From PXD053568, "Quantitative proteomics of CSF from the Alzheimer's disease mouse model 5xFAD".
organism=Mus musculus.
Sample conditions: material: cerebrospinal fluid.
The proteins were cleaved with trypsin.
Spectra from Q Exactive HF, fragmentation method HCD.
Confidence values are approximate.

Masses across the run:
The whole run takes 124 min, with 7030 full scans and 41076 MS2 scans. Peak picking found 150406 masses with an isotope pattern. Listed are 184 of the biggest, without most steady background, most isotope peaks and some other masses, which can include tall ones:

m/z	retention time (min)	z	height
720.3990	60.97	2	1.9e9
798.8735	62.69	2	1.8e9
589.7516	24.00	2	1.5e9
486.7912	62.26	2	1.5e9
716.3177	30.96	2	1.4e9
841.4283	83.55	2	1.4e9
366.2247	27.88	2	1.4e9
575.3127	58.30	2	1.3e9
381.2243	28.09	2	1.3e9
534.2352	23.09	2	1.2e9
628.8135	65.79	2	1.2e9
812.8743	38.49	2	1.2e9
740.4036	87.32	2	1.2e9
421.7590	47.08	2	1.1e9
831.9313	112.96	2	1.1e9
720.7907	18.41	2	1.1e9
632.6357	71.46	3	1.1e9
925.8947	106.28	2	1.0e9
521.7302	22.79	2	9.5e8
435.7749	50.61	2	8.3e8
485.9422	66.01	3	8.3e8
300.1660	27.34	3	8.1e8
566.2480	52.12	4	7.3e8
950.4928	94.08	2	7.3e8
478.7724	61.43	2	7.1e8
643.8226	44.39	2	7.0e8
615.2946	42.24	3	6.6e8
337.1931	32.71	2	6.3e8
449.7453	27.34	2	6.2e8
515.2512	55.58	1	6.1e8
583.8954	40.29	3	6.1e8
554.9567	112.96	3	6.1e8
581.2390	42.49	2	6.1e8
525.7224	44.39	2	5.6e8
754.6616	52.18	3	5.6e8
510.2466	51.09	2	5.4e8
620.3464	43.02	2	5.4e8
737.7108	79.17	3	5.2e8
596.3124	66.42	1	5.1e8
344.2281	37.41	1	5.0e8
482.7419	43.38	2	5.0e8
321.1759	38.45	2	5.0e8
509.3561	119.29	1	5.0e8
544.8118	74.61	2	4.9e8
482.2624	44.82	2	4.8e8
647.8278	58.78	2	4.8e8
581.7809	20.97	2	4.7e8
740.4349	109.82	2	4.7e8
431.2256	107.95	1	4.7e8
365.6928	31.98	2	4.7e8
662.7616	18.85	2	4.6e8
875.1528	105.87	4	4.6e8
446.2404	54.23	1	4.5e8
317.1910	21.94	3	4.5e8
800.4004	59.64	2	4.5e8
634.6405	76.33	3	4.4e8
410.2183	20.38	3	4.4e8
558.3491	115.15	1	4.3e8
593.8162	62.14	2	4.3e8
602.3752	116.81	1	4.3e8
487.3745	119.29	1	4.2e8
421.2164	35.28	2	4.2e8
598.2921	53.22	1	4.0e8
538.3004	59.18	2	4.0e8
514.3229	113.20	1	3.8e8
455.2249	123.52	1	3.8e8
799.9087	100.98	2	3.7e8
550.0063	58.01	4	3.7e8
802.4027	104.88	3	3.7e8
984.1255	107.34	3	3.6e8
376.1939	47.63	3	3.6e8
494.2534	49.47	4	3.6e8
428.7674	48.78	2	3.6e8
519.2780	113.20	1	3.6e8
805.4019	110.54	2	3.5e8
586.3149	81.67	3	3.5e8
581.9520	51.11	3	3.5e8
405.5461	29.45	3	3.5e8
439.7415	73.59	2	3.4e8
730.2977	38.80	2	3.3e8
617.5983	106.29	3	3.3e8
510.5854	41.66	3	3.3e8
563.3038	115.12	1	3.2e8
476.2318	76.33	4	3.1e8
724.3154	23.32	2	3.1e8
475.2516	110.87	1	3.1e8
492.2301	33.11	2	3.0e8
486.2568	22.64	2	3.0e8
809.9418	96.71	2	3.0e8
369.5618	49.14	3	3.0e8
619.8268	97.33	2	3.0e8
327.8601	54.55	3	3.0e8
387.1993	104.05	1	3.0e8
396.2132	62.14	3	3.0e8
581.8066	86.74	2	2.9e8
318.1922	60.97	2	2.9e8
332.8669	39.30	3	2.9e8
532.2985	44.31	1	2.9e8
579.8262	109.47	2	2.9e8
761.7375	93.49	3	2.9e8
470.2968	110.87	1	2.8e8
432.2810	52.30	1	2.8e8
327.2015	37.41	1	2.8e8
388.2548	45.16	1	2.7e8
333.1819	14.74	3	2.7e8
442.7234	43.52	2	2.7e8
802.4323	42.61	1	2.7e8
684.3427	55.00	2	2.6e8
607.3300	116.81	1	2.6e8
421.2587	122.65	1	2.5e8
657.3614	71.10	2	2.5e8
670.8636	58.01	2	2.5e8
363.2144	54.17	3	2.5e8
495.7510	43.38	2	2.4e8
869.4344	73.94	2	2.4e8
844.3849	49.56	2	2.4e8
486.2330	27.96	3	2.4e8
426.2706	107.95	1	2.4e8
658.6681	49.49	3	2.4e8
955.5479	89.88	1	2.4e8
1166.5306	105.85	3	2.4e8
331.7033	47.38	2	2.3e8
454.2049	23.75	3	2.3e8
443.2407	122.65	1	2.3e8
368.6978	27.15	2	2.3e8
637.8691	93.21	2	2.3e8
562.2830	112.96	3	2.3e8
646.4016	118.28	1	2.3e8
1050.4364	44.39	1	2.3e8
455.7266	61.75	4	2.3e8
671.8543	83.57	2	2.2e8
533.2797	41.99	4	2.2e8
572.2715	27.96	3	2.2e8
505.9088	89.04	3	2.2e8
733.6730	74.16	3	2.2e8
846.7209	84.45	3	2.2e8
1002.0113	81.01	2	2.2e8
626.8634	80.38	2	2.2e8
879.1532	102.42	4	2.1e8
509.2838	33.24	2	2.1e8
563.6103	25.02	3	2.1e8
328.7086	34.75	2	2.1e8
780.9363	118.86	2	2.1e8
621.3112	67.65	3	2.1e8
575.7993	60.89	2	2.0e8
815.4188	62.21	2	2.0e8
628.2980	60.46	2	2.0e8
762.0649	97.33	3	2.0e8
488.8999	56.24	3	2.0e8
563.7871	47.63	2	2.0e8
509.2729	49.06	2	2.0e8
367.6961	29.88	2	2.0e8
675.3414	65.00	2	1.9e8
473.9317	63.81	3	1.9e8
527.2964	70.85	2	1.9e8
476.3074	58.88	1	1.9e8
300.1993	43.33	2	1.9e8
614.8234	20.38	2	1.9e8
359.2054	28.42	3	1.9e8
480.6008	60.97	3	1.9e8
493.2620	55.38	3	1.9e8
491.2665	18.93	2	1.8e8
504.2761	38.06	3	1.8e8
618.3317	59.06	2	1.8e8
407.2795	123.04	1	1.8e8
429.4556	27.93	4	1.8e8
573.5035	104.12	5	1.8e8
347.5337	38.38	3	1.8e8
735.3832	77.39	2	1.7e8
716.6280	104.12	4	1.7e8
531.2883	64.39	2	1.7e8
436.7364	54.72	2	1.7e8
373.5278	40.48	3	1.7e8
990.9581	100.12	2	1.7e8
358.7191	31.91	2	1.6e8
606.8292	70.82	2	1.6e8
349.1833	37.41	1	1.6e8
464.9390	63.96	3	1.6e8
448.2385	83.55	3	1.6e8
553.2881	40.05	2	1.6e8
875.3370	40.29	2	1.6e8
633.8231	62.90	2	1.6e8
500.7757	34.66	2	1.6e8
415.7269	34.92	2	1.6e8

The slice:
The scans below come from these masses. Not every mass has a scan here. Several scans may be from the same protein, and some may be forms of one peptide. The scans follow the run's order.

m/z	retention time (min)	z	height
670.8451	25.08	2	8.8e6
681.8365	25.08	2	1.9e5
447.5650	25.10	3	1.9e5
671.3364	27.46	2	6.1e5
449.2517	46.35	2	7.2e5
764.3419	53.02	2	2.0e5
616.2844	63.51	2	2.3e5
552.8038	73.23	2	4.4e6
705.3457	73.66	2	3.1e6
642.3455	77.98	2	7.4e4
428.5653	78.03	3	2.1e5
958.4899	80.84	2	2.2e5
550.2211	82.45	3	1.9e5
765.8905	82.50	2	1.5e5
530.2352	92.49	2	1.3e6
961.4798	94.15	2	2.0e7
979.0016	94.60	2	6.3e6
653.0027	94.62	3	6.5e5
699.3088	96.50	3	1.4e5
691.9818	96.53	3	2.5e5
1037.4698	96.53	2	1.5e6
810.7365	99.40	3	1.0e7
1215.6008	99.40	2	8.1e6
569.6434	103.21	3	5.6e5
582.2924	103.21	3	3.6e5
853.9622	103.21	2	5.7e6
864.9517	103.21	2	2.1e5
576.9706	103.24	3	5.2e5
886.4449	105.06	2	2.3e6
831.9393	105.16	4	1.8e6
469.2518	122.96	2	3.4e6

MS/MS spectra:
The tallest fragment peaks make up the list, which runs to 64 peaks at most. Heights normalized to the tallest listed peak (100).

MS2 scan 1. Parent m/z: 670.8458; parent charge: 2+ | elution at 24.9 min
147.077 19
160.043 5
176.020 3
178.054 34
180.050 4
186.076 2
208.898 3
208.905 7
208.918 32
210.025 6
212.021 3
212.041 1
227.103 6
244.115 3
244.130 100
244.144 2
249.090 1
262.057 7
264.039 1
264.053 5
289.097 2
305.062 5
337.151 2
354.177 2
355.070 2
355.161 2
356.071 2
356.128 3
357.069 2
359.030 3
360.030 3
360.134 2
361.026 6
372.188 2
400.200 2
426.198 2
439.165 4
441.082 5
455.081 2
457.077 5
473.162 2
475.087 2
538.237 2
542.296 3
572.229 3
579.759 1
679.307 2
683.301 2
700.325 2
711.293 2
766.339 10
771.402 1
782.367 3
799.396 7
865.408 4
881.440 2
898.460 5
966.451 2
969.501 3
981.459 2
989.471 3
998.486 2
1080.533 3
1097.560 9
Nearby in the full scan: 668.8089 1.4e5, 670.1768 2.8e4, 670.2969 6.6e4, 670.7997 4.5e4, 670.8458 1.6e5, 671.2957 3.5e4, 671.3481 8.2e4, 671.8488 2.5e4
Peak labels: {"147.08": "y1", "244.13": "y2", "372.19": "y3", "542.30": "y5", "998.49": "y9", "700.33": "b6", "799.40": "b7", "400.20": "b7^2", "898.46": "b8", "969.50": "b9", "1097.56": "b10", "227.10": "y2-NH3", "354.18": "y3-H2O", "355.16": "y3-NH3", "426.20": "y4-NH3", "981.46": "y9-NH3", "683.30": "b6-NH3", "782.37": "b7-NH3", "881.44": "b8-NH3", "1080.53": "b10-NH3", "771.40": "a7", "473.16": "internal DENN"}
Call: VKDENNVVAQPQ
ID confidence: 99%
From: Zinc-alpha-2-glycoprotein (Azgp1, Q64726)

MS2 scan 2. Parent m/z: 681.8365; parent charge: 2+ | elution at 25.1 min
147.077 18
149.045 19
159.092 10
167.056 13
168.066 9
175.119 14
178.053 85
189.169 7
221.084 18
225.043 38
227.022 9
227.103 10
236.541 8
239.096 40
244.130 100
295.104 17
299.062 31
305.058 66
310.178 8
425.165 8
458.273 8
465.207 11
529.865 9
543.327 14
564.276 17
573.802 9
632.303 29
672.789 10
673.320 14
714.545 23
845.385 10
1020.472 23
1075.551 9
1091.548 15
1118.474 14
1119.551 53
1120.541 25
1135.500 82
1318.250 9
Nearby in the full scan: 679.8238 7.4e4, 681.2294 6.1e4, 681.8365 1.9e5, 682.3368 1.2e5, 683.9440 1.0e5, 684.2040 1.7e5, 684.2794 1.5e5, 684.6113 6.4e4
Peak labels: none made
Call: not identified

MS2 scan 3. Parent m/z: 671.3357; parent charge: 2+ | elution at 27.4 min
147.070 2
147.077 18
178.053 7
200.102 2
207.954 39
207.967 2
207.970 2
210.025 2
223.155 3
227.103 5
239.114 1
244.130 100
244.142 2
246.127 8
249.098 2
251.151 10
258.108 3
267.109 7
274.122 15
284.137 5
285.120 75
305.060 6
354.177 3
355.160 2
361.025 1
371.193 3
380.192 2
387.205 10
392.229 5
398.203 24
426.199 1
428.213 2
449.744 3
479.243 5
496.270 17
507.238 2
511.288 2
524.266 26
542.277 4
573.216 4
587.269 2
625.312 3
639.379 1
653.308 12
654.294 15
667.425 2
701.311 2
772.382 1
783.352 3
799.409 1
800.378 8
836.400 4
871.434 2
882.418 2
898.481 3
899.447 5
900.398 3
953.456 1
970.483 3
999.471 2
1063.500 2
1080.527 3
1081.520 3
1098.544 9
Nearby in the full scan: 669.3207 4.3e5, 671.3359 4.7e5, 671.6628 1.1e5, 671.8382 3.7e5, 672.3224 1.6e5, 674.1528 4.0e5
Compared with scan 1, this peptide measures about 0.98 Da heavier. Shared peaks include that scan's y1 and y2. Moved by the same mass: that scan's b6 to 701.31, b7 to 800.38, b8 to 899.45, b9 to 970.48, b10 to 1098.54.
Peak labels: {"147.08": "y1", "244.13": "y2", "999.47": "y9", "587.27": "b5", "701.31": "b6", "800.38": "b7", "899.45": "b8", "970.48": "b9", "1098.54": "b10", "227.10": "y2-NH3", "354.18": "y3-H2O", "355.16": "y3-NH3", "426.20": "y4-NH3", "783.35": "b7-NH3", "882.42": "b8-NH3", "953.46": "b9-NH3", "1080.53": "b10-H2O", "1081.52": "b10-NH3", "772.38": "a7", "428.21": "internal N[Deamidated]NVV"}
Call: VKDEN[Deamidated]NVVAQPQ
ID confidence: 95%
From: Zinc-alpha-2-glycoprotein (Azgp1, Q64726)

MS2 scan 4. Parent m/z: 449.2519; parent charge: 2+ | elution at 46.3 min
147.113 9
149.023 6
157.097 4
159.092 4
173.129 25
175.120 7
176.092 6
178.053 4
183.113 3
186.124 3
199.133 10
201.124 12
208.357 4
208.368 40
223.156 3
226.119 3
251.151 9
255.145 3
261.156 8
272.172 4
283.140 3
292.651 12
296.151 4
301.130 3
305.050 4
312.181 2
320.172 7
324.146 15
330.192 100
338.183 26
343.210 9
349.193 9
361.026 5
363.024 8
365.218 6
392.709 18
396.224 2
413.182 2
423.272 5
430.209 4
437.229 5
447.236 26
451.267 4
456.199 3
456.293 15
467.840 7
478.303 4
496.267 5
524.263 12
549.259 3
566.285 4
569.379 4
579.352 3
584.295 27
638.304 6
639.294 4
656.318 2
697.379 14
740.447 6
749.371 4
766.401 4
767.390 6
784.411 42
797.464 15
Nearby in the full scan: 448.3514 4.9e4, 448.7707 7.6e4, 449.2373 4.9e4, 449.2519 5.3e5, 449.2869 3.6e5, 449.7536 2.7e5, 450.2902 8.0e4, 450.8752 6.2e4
Peak labels: {"147.11": "y1", "261.16": "y2", "447.24": "y3", "584.30": "y4", "292.65": "y4^2", "697.38": "y5", "349.19": "y5^2", "784.41": "y6", "392.71": "y6^2", "201.12": "b2", "451.27": "b4", "430.21": "y3-NH3", "566.29": "y4-H2O", "766.40": "y6-H2O", "767.39": "y6-NH3", "183.11": "b2-H2O", "173.13": "a2", "423.27": "a4", "320.17": "internal SLH-H2O", "338.18": "internal SLH", "437.23": "internal LHW", "524.26": "internal SLHW", "159.09": "imm W"}
Call: ISLHWNK
ID confidence: 99%
From: Zinc-alpha-2-glycoprotein (Azgp1, Q64726)

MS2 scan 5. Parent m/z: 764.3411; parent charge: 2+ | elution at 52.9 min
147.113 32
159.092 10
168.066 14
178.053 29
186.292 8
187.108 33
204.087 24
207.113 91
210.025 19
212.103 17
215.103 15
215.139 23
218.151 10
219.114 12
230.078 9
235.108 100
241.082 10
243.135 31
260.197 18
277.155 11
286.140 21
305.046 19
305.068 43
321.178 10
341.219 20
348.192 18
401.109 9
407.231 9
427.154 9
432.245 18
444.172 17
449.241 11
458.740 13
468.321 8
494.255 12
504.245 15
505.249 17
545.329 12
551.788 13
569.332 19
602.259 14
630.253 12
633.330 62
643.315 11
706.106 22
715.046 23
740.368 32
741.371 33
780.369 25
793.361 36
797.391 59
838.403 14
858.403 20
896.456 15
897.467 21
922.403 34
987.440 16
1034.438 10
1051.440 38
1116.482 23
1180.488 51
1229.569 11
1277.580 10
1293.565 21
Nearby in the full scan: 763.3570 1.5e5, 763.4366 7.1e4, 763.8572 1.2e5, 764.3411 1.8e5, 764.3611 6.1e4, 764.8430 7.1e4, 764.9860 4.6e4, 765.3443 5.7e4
Peak labels: {"147.11": "y1", "260.20": "y2", "407.23": "y3", "633.33": "y5", "793.36": "y6", "922.40": "y7", "1051.44": "y8", "1180.49": "y9", "1293.57": "y10", "235.11": "b2", "348.19": "b3", "569.33": "y5-CH4SO", "858.40": "y7-CH4SO", "987.44": "y8-CH4SO", "1116.48": "y9-CH4SO", "1229.57": "y10-CH4SO", "207.11": "a2"}
Call: AYLEEEC[Carbamidomethyl]PEM[Oxidation]LK
ID confidence: 99%
From: Zinc-alpha-2-glycoprotein (Azgp1, Q64726)
Probably co-isolated: DVNDWVGPPNNNGK, 2+, precursor 763.36. Ions: b2 215.10, b4 444.17, b5 630.25, y6 643.32, y7 740.37, y8 797.39, y9 896.46

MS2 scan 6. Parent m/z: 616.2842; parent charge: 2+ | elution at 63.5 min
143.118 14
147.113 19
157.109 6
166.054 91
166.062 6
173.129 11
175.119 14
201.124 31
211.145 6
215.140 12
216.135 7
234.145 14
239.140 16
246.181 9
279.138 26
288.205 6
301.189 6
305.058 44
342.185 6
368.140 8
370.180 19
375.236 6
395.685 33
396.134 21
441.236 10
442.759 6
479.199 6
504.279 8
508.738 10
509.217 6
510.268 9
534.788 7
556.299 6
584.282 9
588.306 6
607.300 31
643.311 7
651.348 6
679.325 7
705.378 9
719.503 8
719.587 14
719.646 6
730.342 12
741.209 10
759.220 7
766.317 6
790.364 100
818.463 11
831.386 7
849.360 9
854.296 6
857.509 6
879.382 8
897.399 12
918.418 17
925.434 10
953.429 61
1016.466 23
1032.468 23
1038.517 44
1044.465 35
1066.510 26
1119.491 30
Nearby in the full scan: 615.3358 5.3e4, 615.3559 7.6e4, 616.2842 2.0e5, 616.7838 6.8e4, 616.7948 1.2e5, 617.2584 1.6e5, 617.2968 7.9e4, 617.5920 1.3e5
Peak labels: {"166.05": "y1", "279.14": "y2", "441.24": "b3", "588.31": "b4", "790.36": "b6", "395.69": "b6^2", "953.43": "b7", "1066.51": "b8", "215.14": "y2-CH4SO", "925.43": "a7", "1038.52": "a8", "584.28": "p-CH4SO^2"}
Call: RHFFSDYLM[Oxidation]
ID confidence: 99%
From: Lymphocyte antigen 6H (Ly6h, Q9WUC3)

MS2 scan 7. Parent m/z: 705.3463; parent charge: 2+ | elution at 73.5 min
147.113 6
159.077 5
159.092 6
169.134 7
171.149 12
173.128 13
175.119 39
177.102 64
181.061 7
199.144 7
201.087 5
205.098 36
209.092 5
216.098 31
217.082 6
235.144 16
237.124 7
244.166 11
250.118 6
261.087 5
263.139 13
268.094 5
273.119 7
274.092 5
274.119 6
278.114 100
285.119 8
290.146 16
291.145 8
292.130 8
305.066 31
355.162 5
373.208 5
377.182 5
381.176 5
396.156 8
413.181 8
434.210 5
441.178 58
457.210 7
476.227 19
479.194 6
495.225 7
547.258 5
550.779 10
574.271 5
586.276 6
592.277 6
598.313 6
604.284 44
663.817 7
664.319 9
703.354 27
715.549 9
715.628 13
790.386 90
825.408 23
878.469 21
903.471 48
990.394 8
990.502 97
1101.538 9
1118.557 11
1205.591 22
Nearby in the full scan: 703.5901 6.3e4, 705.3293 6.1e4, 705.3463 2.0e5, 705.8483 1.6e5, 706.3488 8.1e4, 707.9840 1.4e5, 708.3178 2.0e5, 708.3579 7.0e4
Peak labels: {"175.12": "y1", "290.15": "y2", "476.23": "y3", "604.28": "y4", "703.35": "y5", "790.39": "y6", "903.47": "y7", "990.50": "y8", "1118.56": "y9", "1205.59": "y10", "205.10": "b2", "292.13": "b3", "273.12": "y2-NH3", "586.28": "y4-H2O", "1101.54": "y9-NH3", "550.78": "y9-H2O^2", "274.12": "b3-H2O", "177.10": "a2", "216.10": "internal SQ", "159.09": "imm W"}
Call: GFSQSLSVQWDR
ID confidence: 99%
From: Zinc-alpha-2-glycoprotein (Azgp1, Q64726)

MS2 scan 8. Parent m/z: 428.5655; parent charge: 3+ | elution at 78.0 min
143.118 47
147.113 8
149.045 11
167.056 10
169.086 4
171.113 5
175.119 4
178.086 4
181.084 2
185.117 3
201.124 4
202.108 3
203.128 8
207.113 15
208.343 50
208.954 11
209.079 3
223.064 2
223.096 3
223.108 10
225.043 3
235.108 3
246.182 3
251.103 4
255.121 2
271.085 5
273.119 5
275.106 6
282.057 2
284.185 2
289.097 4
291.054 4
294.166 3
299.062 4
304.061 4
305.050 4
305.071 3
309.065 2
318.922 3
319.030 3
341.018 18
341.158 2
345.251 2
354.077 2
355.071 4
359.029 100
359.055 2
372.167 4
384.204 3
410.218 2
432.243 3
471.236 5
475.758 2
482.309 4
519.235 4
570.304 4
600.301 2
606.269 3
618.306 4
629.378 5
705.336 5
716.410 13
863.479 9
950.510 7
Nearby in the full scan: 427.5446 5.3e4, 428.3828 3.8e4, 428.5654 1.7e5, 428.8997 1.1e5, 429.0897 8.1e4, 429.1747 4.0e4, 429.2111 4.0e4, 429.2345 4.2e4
Peak labels: {"147.11": "y1", "246.18": "y2", "345.25": "y3", "482.31": "y4", "629.38": "y5", "716.41": "y6", "863.48": "y7", "432.24": "y7^2", "950.51": "y8", "475.76": "y8^2", "171.11": "b2", "143.12": "a2", "372.17": "internal SFH", "384.20": "internal FHV", "471.24": "internal SFHV", "519.24": "internal FSFH"}
Call: GIYSFSFHVVK
ID confidence: 99%
From: Cerebellin-2 (Cbln2, Q8BGU2)

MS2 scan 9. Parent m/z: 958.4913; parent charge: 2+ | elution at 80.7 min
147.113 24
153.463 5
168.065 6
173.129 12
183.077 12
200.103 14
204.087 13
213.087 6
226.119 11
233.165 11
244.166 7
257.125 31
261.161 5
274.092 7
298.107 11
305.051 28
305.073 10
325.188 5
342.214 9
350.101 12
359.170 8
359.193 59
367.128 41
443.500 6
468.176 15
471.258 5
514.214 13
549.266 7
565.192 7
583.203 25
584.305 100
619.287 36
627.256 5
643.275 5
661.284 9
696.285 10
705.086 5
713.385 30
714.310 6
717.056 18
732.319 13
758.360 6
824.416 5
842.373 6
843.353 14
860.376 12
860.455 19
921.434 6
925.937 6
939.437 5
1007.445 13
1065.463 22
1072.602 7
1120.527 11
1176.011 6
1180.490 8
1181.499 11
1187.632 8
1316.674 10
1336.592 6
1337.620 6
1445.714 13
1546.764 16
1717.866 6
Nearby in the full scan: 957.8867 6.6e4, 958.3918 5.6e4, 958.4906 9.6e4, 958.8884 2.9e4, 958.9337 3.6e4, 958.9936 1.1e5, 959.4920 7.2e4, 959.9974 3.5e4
Peak labels: none made
Call: no confident match

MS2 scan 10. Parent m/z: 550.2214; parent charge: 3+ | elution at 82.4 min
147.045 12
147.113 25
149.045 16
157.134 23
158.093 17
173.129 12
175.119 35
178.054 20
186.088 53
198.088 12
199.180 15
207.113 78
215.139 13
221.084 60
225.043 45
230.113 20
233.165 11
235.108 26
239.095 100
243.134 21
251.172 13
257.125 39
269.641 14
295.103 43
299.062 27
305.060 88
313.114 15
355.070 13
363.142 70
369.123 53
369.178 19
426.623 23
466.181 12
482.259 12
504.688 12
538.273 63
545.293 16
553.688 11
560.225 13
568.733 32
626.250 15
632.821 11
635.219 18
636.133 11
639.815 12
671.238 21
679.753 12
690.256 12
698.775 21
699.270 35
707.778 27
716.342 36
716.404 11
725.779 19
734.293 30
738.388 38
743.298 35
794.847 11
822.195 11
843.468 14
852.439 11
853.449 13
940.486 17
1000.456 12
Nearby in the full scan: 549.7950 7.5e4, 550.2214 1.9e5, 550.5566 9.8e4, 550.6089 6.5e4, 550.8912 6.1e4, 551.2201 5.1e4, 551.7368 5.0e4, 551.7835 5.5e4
Peak labels: {"147.11": "y1", "568.73": "y9^2", "626.25": "y10^2", "707.78": "y11^2", "743.30": "y12^2", "235.11": "b2", "560.23": "y9-NH3^2", "698.78": "y11-H2O^2", "734.29": "y12-H2O^2", "207.11": "a2", "699.27": "y11-H2O^2+i"}
Call: YAYDGEDFIEFNK with a calcium ion in place of two protons (+37.947 Da); the site is not settled
ID confidence: 90%
From: Zinc-alpha-2-glycoprotein (Azgp1, Q64726)

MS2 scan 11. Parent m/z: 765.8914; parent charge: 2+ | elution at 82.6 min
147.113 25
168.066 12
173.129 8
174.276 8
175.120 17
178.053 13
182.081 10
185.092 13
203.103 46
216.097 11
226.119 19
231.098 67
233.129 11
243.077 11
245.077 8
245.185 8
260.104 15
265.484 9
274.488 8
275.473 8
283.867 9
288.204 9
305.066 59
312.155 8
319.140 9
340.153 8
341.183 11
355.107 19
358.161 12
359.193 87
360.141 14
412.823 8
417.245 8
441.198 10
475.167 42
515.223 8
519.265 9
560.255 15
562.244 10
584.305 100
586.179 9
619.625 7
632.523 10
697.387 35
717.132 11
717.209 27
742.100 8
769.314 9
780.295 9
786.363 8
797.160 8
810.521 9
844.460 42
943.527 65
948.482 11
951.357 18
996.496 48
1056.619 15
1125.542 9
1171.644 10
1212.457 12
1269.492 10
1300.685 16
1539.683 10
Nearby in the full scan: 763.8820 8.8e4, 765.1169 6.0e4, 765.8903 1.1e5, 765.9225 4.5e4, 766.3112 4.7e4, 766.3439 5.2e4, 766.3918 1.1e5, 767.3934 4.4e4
Peak labels: {"147.11": "y1", "359.19": "y3", "584.31": "y5", "697.39": "y6", "844.46": "y7", "943.53": "y8", "1056.62": "y9", "1171.64": "y10", "1300.69": "y11", "231.10": "b2", "360.14": "b3", "475.17": "b4", "341.18": "y3-H2O", "203.10": "a2", "226.12": "internal PQ", "245.08": "internal ED", "340.15": "internal EDI-H2O", "358.16": "internal EDI"}
Call: TEEDIVFLPQPDK
ID confidence: 99%
From: Prostaglandin-H2 D-isomerase (Ptgds, O09114)

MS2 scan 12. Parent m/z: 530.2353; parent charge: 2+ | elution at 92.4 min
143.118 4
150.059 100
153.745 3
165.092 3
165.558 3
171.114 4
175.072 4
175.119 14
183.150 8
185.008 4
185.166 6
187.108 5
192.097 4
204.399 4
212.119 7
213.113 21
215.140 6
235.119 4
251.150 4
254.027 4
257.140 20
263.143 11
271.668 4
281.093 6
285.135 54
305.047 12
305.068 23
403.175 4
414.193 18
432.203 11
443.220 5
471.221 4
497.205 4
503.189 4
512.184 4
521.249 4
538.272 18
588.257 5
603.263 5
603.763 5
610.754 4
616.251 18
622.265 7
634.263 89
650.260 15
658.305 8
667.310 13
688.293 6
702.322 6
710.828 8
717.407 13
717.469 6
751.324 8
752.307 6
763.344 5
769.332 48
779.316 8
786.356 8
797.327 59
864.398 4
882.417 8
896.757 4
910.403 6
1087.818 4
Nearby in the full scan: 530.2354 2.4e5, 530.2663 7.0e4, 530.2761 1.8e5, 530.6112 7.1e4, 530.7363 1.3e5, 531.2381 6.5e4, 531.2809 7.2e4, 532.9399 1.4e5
Peak labels: {"150.06": "y1", "263.14": "y2", "285.14": "b2", "432.20": "b3", "634.26": "b5", "797.33": "b6", "910.40": "b7", "414.19": "b3-H2O", "616.25": "b5-H2O", "779.32": "b6-H2O", "257.14": "a2", "769.33": "a6", "882.42": "a7", "497.21": "internal FFSD"}
Call: HFFSDYLM
ID confidence: 98%
From: Lymphocyte antigen 6H (Ly6h, Q9WUC3)

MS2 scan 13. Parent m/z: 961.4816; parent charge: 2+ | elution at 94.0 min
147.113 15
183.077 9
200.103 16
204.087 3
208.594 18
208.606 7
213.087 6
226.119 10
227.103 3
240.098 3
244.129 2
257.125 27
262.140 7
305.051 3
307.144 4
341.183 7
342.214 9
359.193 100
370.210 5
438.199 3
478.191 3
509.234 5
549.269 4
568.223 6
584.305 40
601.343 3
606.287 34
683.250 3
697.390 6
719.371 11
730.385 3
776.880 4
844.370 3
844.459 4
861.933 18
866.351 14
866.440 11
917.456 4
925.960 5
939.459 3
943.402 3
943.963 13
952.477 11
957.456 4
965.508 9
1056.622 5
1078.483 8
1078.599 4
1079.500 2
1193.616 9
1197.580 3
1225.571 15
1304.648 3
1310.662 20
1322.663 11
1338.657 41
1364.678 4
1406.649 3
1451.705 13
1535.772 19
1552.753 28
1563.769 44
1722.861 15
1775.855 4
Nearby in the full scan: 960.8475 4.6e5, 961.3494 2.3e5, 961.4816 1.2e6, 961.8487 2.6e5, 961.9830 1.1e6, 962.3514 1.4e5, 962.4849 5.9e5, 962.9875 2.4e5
Peak labels: none made
Call: unknown

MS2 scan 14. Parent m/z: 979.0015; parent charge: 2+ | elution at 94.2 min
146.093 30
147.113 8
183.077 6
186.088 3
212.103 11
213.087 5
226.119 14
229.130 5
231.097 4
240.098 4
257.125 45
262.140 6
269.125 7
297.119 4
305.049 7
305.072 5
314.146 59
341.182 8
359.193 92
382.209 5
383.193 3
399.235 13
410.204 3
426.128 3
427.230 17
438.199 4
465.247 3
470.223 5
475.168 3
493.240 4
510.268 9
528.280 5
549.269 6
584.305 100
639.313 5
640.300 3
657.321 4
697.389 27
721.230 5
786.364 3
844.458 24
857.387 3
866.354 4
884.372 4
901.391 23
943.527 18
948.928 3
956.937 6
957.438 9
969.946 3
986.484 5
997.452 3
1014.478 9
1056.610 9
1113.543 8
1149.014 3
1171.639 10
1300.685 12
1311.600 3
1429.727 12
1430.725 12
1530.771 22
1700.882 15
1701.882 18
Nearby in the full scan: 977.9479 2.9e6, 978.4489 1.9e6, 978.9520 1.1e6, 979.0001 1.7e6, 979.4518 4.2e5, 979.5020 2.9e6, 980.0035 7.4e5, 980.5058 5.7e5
Compared with scan 11, this peptide measures about 426.22 Da heavier. Shared peaks include that scan's y3, y5, y6, y7, y8, y9, y10 and y11. Moved by the same mass: scan 11's b2 to 657.32 (b6 here), b3 to 786.36 (b7 here), b4 to 901.39 (b8 here).
Peak labels: {"147.11": "y1", "262.14": "y2", "359.19": "y3", "584.31": "y5", "697.39": "y6", "844.46": "y7", "943.53": "y8", "1056.61": "y9", "1171.64": "y10", "1300.69": "y11", "1429.73": "y12", "1530.77": "y13", "1700.88": "y15", "257.13": "b2", "314.15": "b3", "427.23": "b4", "528.28": "b5", "657.32": "b6", "786.36": "b7", "901.39": "b8", "1014.48": "b9", "1113.54": "b10", "341.18": "y3-H2O", "470.22": "y4-NH3", "240.10": "b2-NH3", "297.12": "b3-NH3", "410.20": "b4-NH3", "510.27": "b5-H2O", "639.31": "b6-H2O", "640.30": "b6-NH3", "884.37": "b8-NH3", "997.45": "b9-NH3", "229.13": "a2", "399.24": "a4", "986.48": "a9", "186.09": "internal QG", "213.09": "internal PD", "226.12": "internal PQ", "231.10": "internal TE", "438.20": "internal PQPD", "475.17": "internal TEED", "1430.73": "y12+i", "1701.88": "y15+i"}
Call: [Carbamidomethyl]-AQGLTEEDIVFLPQPDK
ID confidence: 55%
Alternatives: something unlisted (45%)
From: Prostaglandin-H2 D-isomerase (Ptgds, O09114), if the peptide is right

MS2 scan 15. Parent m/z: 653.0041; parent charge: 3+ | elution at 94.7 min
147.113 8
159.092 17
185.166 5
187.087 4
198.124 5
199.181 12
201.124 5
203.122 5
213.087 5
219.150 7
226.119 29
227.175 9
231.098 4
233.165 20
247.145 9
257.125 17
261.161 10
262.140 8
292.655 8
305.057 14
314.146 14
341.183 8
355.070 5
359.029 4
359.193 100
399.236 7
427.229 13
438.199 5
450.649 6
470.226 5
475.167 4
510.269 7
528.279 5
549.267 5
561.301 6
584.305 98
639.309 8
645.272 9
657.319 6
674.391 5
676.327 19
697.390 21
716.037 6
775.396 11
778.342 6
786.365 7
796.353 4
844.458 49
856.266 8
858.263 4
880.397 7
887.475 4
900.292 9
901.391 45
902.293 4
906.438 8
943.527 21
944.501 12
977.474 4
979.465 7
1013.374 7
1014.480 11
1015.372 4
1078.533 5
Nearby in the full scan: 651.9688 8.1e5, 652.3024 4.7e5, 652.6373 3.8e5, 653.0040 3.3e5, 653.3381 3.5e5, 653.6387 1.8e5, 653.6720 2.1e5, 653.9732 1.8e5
Against scan 11, the neutral mass is about 426.22 Da heavier. Recurring here: scan 11's y1, y3, y5, y6, y7 and y8. Moved by the same mass: that scan's b2 to 657.32 (b6 here), b3 to 786.37 (b7 here), b4 to 901.39 (b8 here).
Peak labels: {"147.11": "y1", "262.14": "y2", "359.19": "y3", "584.31": "y5", "292.66": "y5^2", "697.39": "y6", "844.46": "y7", "943.53": "y8", "257.13": "b2", "314.15": "b3", "427.23": "b4", "528.28": "b5", "657.32": "b6", "786.37": "b7", "901.39": "b8", "1014.48": "b9", "341.18": "y3-H2O", "470.23": "y4-NH3", "510.27": "b5-H2O", "639.31": "b6-H2O", "399.24": "a4", "198.12": "internal PQ-CO", "213.09": "internal PD", "219.15": "internal VF-CO", "226.12": "internal PQ", "231.10": "internal TE", "233.17": "internal FL-CO", "247.15": "internal VF", "261.16": "internal FL", "438.20": "internal PQPD", "475.17": "internal TEED"}
Call: [Carbamidomethyl]-AQGLTEEDIVFLPQPDK
ID confidence: 75%
Alternatives: something unlisted (25%)
From: Prostaglandin-H2 D-isomerase (Ptgds, O09114), if the peptide is right

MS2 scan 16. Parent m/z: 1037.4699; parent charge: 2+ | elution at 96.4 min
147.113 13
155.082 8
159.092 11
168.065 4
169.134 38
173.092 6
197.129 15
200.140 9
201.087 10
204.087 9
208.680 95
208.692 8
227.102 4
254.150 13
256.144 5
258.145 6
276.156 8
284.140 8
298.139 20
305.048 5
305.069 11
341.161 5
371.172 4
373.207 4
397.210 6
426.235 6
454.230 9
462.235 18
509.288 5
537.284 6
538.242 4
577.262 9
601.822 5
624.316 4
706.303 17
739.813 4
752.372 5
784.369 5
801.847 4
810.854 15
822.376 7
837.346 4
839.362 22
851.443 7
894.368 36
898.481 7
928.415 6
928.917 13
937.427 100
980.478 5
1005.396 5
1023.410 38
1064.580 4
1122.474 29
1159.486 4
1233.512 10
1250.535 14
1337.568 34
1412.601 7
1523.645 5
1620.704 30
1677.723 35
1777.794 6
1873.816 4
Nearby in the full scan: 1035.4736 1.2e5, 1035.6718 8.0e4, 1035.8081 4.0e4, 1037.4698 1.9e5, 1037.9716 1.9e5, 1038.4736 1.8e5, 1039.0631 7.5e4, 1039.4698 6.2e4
Peak labels: {"147.11": "y1", "276.16": "y2", "462.24": "y3", "577.26": "y4", "706.30": "y5", "837.35": "y6", "894.37": "y7", "1023.41": "y8", "1122.47": "y9", "1250.54": "y10", "1337.57": "y11", "1523.65": "y12", "1620.70": "y13", "810.85": "y13^2", "1677.72": "y14", "839.36": "y14^2", "937.43": "y16^2", "201.09": "b2", "298.14": "b3", "397.21": "b4", "454.23": "b5", "258.15": "y2-H2O", "1005.40": "y8-H2O", "1233.51": "y10-NH3", "801.85": "y13-H2O^2", "928.42": "y16-H2O^2", "928.92": "y16-NH3^2", "173.09": "a2", "426.24": "a5", "155.08": "internal GP", "169.13": "internal PV-CO", "197.13": "internal PV", "227.10": "internal EP", "254.15": "internal PVG", "256.14": "internal PW-CO", "284.14": "internal PW", "341.16": "internal GPW", "371.17": "internal PWS", "537.28": "internal PVGPW", "624.32": "internal PVGPWS", "159.09": "imm W"}
Call: AEPVGPWSQVEGMEDWEK
ID confidence: 99%
From: Zinc-alpha-2-glycoprotein (Azgp1, Q64726)

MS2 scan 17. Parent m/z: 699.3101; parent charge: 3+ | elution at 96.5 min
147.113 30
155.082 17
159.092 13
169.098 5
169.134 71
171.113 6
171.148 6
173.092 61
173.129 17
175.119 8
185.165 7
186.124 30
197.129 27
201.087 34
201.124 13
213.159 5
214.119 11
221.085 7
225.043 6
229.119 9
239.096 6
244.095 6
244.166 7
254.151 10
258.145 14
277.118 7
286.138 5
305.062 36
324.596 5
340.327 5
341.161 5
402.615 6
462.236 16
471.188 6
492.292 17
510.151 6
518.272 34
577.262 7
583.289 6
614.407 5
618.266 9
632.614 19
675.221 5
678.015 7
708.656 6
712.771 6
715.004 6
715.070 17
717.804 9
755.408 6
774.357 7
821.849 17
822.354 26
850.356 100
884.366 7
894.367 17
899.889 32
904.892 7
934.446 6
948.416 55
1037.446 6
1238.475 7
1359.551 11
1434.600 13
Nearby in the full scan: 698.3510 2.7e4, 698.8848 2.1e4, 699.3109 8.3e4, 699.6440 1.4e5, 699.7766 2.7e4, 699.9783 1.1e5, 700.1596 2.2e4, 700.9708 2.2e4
Against scan 16, the neutral mass is about 21.98 Da heavier. The peaks in common include scan 16's b2, y1, y3, y4 and y7. Shifted by that mass, divided by the ion's charge: scan 16's y11 to 1359.55, y13^2 to 821.85, y14^2 to 850.36, y16^2 to 948.42.
Peak labels: {"147.11": "y1", "462.24": "y3", "577.26": "y4", "894.37": "y7", "1359.55": "y11", "821.85": "y13^2", "850.36": "y14^2", "899.89": "y15^2", "948.42": "y16^2", "632.61": "y16^3", "201.09": "b2", "258.15": "y2-H2O", "934.45": "b9-H2O", "173.09": "a2", "155.08": "internal GP", "169.13": "internal PV-CO", "197.13": "internal PV", "254.15": "internal PVG", "341.16": "internal GPW", "159.09": "imm W", "822.35": "y13^2+i"}
Call: AEPVGPWSQVEGMEDWEK + a sodium ion in place of a proton (+21.982 Da) (site open)
ID confidence: 90%
From: Zinc-alpha-2-glycoprotein (Azgp1, Q64726)

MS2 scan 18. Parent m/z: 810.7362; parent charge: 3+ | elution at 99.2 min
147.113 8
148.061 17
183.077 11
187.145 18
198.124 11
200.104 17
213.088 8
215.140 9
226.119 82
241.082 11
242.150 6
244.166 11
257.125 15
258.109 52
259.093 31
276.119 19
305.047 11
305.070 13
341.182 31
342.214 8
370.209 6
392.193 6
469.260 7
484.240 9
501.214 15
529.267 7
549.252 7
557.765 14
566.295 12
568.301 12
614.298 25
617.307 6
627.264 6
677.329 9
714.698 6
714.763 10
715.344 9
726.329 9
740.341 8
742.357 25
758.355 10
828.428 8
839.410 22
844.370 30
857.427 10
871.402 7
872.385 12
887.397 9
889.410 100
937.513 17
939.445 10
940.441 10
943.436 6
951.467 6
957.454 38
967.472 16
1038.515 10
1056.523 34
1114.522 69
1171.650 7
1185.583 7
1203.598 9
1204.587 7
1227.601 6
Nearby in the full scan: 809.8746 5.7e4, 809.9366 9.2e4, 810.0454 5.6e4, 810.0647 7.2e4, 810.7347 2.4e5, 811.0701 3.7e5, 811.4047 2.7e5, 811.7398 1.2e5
Peak labels: {"148.06": "y1", "276.12": "y2", "677.33": "y5", "889.41": "y7", "1114.52": "y9", "557.77": "y9^2", "1227.60": "y10", "200.10": "b2", "257.13": "b3", "370.21": "b4", "844.37": "b8", "957.45": "b9", "1056.52": "b10", "1203.60": "b11", "258.11": "y2-H2O", "259.09": "y2-NH3", "871.40": "y7-H2O", "872.39": "y7-NH3", "549.25": "y9-NH3^2", "183.08": "b2-NH3", "939.45": "b9-H2O", "1038.52": "b10-H2O", "1185.58": "b11-H2O", "342.21": "a4", "187.15": "internal LT-CO", "198.12": "internal PQ-CO", "213.09": "internal PD", "215.14": "internal LT", "226.12": "internal PQ", "242.15": "internal IQ", "341.18": "internal PDK", "501.21": "internal PDKC[Carbamidomethyl]", "566.30": "internal PQPDK", "614.30": "internal PDKC[Carbamidomethyl]I", "726.33": "internal PQPDKC[Carbamidomethyl]", "742.36": "internal PDKC[Carbamidomethyl]IQ", "940.44": "b9-H2O+i"}
Call: AQGLTEEDIVFLPQPDKC[Carbamidomethyl]IQE
ID confidence: 99%
From: Prostaglandin-H2 D-isomerase (Ptgds, O09114)

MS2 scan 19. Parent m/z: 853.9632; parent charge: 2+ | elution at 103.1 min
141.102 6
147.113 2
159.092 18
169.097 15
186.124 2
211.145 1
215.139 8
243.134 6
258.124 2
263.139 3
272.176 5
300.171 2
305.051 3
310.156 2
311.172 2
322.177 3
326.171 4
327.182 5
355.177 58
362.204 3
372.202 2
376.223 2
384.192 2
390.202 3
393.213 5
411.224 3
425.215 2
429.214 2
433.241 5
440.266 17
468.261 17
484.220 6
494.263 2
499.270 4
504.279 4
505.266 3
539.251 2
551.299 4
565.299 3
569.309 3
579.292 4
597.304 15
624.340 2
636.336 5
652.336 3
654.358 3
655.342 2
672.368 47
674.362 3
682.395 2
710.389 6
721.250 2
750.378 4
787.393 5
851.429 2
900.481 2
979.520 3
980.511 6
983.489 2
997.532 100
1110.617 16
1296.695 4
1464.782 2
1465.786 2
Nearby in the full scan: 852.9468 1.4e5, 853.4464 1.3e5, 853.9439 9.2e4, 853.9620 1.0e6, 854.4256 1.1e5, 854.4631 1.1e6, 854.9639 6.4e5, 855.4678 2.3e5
Peak labels: {"147.11": "y1", "362.20": "y3", "433.24": "y4", "504.28": "y5", "672.37": "y7", "787.39": "y8", "900.48": "y9", "997.53": "y10", "499.27": "y10^2", "1110.62": "y11", "1296.70": "y12", "1464.78": "y14", "243.13": "b2", "411.22": "b4", "597.30": "b5", "710.39": "b6", "654.36": "y7-H2O", "655.34": "y7-NH3", "979.52": "y10-H2O", "980.51": "y10-NH3", "322.18": "b3-H2O", "393.21": "b4-H2O", "579.29": "b5-H2O", "215.14": "a2", "569.31": "a5", "682.40": "a6", "141.10": "internal PA-CO", "169.10": "internal PA", "211.15": "internal IP", "258.12": "internal AW", "272.18": "internal WI-CO", "300.17": "internal WI", "311.17": "internal PAAA", "326.17": "internal PLD", "355.18": "internal PAW", "425.22": "internal PAAAN", "468.26": "internal IPAW", "494.26": "internal PLDPA", "565.30": "internal PLDPAA", "159.09": "imm W", "1465.79": "y14+i"}
Call: EIPAWIPLDPAAANTK
ID confidence: 99%
From: Zinc-alpha-2-glycoprotein (Azgp1, Q64726)

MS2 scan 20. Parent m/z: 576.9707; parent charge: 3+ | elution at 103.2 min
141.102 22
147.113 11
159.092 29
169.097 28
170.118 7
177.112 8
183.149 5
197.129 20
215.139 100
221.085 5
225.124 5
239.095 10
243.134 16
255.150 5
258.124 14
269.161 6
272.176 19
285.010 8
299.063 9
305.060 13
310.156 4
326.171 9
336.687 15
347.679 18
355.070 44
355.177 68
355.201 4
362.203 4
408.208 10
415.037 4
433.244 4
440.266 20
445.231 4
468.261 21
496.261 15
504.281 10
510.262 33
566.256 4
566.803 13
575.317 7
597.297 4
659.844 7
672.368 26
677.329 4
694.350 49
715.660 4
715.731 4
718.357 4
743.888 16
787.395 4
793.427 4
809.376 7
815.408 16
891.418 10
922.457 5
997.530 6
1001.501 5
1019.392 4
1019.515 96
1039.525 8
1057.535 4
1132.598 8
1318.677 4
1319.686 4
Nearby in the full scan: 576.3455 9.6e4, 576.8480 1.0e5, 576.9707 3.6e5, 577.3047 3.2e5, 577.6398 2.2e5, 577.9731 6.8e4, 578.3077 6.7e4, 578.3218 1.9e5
Relative to scan 19, the neutral mass is about 21.98 Da heavier. The peaks in common include scan 19's b2, y1, y3, y4, y5 and y7. Moved by the same mass, divided by the ion's charge: scan 19's y8 to 809.38, y9 to 922.46, y10 to 1019.52, y10^2 to 510.26, y11 to 1132.60.
Peak labels: {"147.11": "y1", "362.20": "y3", "433.24": "y4", "504.28": "y5", "575.32": "y6", "672.37": "y7", "336.69": "y7^2", "809.38": "y8", "922.46": "y9", "1019.52": "y10", "510.26": "y10^2", "1132.60": "y11", "566.80": "y11^2", "1318.68": "y12", "659.84": "y12^2", "743.89": "y14^2", "496.26": "y14^3", "243.13": "b2", "1057.54": "b9", "1001.50": "y10-H2O", "225.12": "b2-H2O", "1039.53": "b9-H2O", "215.14": "a2", "141.10": "internal PA-CO", "169.10": "internal PA", "258.12": "internal AW", "355.18": "internal PAW", "468.26": "internal IPAW", "159.09": "imm W", "1319.69": "y12+i"}
Call: EIPAWIPLDPAAANTK, carrying a sodium ion in place of a proton (+21.982 Da) at an undetermined site
ID confidence: 90%
From: Zinc-alpha-2-glycoprotein (Azgp1, Q64726)

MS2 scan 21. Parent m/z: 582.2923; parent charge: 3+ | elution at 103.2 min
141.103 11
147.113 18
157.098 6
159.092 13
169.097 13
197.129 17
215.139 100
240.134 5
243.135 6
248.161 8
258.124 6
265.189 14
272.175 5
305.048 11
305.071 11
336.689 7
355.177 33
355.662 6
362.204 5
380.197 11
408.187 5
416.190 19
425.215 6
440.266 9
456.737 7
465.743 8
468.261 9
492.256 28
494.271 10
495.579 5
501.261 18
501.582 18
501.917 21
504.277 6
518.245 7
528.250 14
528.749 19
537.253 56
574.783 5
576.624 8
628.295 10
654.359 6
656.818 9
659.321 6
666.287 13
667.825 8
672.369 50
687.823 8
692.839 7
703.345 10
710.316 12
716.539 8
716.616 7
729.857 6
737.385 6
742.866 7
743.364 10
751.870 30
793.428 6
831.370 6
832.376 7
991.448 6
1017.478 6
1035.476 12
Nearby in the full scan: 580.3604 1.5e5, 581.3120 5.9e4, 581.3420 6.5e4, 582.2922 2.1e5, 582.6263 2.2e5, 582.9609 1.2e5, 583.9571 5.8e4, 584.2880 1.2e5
Against scan 19, this peptide measures about 37.94 Da heavier. Shared peaks include scan 19's b2, y1, y3, y5 and y7. Shifted by that mass, divided by the ion's charge: that scan's y10 to 1035.48, y10^2 to 518.25.
Peak labels: {"147.11": "y1", "248.16": "y2", "362.20": "y3", "504.28": "y5", "672.37": "y7", "336.69": "y7^2", "1035.48": "y10", "518.25": "y10^2", "574.78": "y11^2", "667.83": "y12^2", "703.35": "y13^2", "751.87": "y14^2", "501.58": "y14^3", "243.14": "b2", "654.36": "y7-H2O", "1017.48": "y10-H2O", "742.87": "y14-H2O^2", "743.36": "y14-NH3^2", "215.14": "a2", "240.13": "internal PAA", "355.18": "internal PAW", "425.22": "internal PAAAN", "468.26": "internal IPAW", "159.09": "imm W", "501.92": "y14^3+i"}
Call: EIPAWIPLDPAAANTK plus a calcium ion in place of two protons (+37.947 Da), site not determined
ID confidence: 90%
From: Zinc-alpha-2-glycoprotein (Azgp1, Q64726)

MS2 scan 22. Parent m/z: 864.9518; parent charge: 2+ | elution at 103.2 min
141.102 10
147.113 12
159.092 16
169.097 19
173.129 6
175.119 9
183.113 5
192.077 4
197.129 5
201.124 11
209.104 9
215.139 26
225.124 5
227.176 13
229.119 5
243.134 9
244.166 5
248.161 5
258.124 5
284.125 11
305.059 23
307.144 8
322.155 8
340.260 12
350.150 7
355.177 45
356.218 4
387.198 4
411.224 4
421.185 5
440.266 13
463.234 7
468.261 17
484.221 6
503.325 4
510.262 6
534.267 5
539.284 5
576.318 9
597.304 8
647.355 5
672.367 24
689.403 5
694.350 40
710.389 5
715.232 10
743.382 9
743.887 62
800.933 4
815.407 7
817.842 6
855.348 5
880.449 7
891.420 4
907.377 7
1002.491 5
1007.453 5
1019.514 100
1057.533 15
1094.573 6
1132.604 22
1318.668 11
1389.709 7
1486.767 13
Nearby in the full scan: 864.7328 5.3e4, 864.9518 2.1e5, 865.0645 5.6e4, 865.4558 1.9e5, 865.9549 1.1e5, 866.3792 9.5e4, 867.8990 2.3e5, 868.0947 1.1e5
Same neutral mass as scan 20, at another charge and at about the same time. The peaks in common include that scan's b9, y1, y7, y10, y10^2, y11, y12 and y14^2.
Peak labels: {"147.11": "y1", "248.16": "y2", "672.37": "y7", "1019.51": "y10", "510.26": "y10^2", "1132.60": "y11", "1318.67": "y12", "1389.71": "y13", "1486.77": "y14", "743.89": "y14^2", "243.13": "b2", "411.22": "b4", "597.30": "b5", "710.39": "b6", "1057.53": "b9", "1002.49": "y10-NH3", "225.12": "b2-H2O", "215.14": "a2", "141.10": "internal PA-CO", "169.10": "internal PA", "258.12": "internal AW", "355.18": "internal PAW", "468.26": "internal IPAW", "159.09": "imm W"}
Call: EIPAWIPLDPAAANTK and a sodium ion in place of a proton (+21.982 Da), position not fixed by the fragments
ID confidence: 90%
From: Zinc-alpha-2-glycoprotein (Azgp1, Q64726)

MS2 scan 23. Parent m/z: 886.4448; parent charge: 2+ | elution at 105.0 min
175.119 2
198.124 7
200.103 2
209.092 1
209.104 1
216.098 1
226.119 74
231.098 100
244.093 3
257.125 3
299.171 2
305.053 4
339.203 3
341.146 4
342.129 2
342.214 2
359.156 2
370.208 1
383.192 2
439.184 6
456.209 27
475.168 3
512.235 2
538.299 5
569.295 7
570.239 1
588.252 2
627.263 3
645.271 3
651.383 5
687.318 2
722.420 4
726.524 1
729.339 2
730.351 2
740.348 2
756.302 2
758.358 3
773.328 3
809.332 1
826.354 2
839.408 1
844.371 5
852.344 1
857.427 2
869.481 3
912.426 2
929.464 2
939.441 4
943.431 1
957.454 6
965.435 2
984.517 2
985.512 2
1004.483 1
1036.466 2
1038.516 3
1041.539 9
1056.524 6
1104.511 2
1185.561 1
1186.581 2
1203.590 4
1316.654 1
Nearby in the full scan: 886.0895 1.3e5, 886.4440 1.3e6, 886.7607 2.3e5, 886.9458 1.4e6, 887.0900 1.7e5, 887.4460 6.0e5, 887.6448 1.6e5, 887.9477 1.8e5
Relative to scan 18, the neutral mass is about 658.31 Da lighter. Recurring here: scan 18's b2, b3, b4, b8, b9, b10 and b11. Moved by the same mass: that scan's y7 to 231.10 (y2 here), y9 to 456.21 (y4 here), y10 to 569.30 (y5 here).
Peak labels: {"231.10": "y2", "359.16": "y3", "456.21": "y4", "569.30": "y5", "200.10": "b2", "257.13": "b3", "370.21": "b4", "729.34": "b7", "844.37": "b8", "957.45": "b9", "1056.52": "b10", "1203.59": "b11", "341.15": "y3-H2O", "342.13": "y3-NH3", "439.18": "y4-NH3", "826.35": "b8-H2O", "939.44": "b9-H2O", "1038.52": "b10-H2O", "342.21": "a4", "929.46": "a9", "198.12": "internal PQ-CO", "226.12": "internal PQ", "299.17": "internal QGL", "339.20": "internal LPQ", "475.17": "internal TEED"}
Call: AQGLTEEDIVFLPQPD
ID confidence: 99%
From: Prostaglandin-H2 D-isomerase (Ptgds, O09114)

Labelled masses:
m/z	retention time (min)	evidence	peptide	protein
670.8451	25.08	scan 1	VKDENNVVAQPQ	Azgp1
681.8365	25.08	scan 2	unknown	-
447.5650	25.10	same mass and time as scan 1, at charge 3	VKDENNVVAQPQ	Azgp1
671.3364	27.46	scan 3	VKDEN[Deamidated]NVVAQPQ	Azgp1
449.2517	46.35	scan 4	ISLHWNK	Azgp1
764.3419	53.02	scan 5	AYLEEEC[Carbamidomethyl]PEM[Oxidation]LK	Azgp1
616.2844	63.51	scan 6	RHFFSDYLM[Oxidation]	Ly6h
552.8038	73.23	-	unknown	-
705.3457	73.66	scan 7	GFSQSLSVQWDR	Azgp1
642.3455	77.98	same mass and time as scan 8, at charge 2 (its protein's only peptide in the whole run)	GIYSFSFHVVK	Cbln2 (rests on one peptide)
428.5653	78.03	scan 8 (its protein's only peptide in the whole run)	GIYSFSFHVVK	Cbln2 (rests on one peptide)
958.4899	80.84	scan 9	unknown	-
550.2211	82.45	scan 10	YAYDGEDFIEFNK + a calcium ion in place of two protons (+37.947 Da) (site open)	Azgp1
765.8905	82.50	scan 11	TEEDIVFLPQPDK	Ptgds
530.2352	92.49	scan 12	HFFSDYLM	Ly6h
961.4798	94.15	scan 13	unknown	-
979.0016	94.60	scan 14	[Carbamidomethyl]-AQGLTEEDIVFLPQPDK (uncertain)	Ptgds, if the peptide is right
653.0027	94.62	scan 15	[Carbamidomethyl]-AQGLTEEDIVFLPQPDK (uncertain)	Ptgds, if the peptide is right
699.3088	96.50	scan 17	AEPVGPWSQVEGMEDWEK with a sodium ion in place of a proton (+21.982 Da); the site is not settled	Azgp1
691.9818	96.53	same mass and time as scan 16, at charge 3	AEPVGPWSQVEGMEDWEK	Azgp1
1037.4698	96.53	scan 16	AEPVGPWSQVEGMEDWEK	Azgp1
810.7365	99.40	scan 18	AQGLTEEDIVFLPQPDKC[Carbamidomethyl]IQE	Ptgds
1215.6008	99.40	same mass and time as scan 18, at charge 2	AQGLTEEDIVFLPQPDKC[Carbamidomethyl]IQE	Ptgds
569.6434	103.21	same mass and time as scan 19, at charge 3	EIPAWIPLDPAAANTK	Azgp1
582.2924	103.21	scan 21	EIPAWIPLDPAAANTK + a calcium ion in place of two protons (+37.947 Da) (site open)	Azgp1
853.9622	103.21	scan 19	EIPAWIPLDPAAANTK	Azgp1
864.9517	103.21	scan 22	EIPAWIPLDPAAANTK with a sodium ion in place of a proton (+21.982 Da); the site is not settled	Azgp1
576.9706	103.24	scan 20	EIPAWIPLDPAAANTK + a sodium ion in place of a proton (+21.982 Da) (site open)	Azgp1
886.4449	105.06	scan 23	AQGLTEEDIVFLPQPD	Ptgds
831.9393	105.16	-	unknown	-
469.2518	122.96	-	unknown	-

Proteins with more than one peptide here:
- Scans 1, 3, 4, 5, 7, 10, 16, 17, 19, 20, 21 and 22: 7 peptides of Zinc-alpha-2-glycoprotein (Azgp1, Q64726). These scans cover residues 63-80, 132-160, 175-186, 230-236, 281-292 and 296-307 of its 307 residues.
- Scans 6 and 12: 2 peptides of Lymphocyte antigen 6H (Ly6h, Q9WUC3). These scans cover residues 81-89 of its 139 residues.
- Scans 11, 18 and 23: 3 peptides of Prostaglandin-H2 D-isomerase (Ptgds, O09114). These scans cover residues 169-189 of its 189 residues. Scans 14 and 15 may belong here too.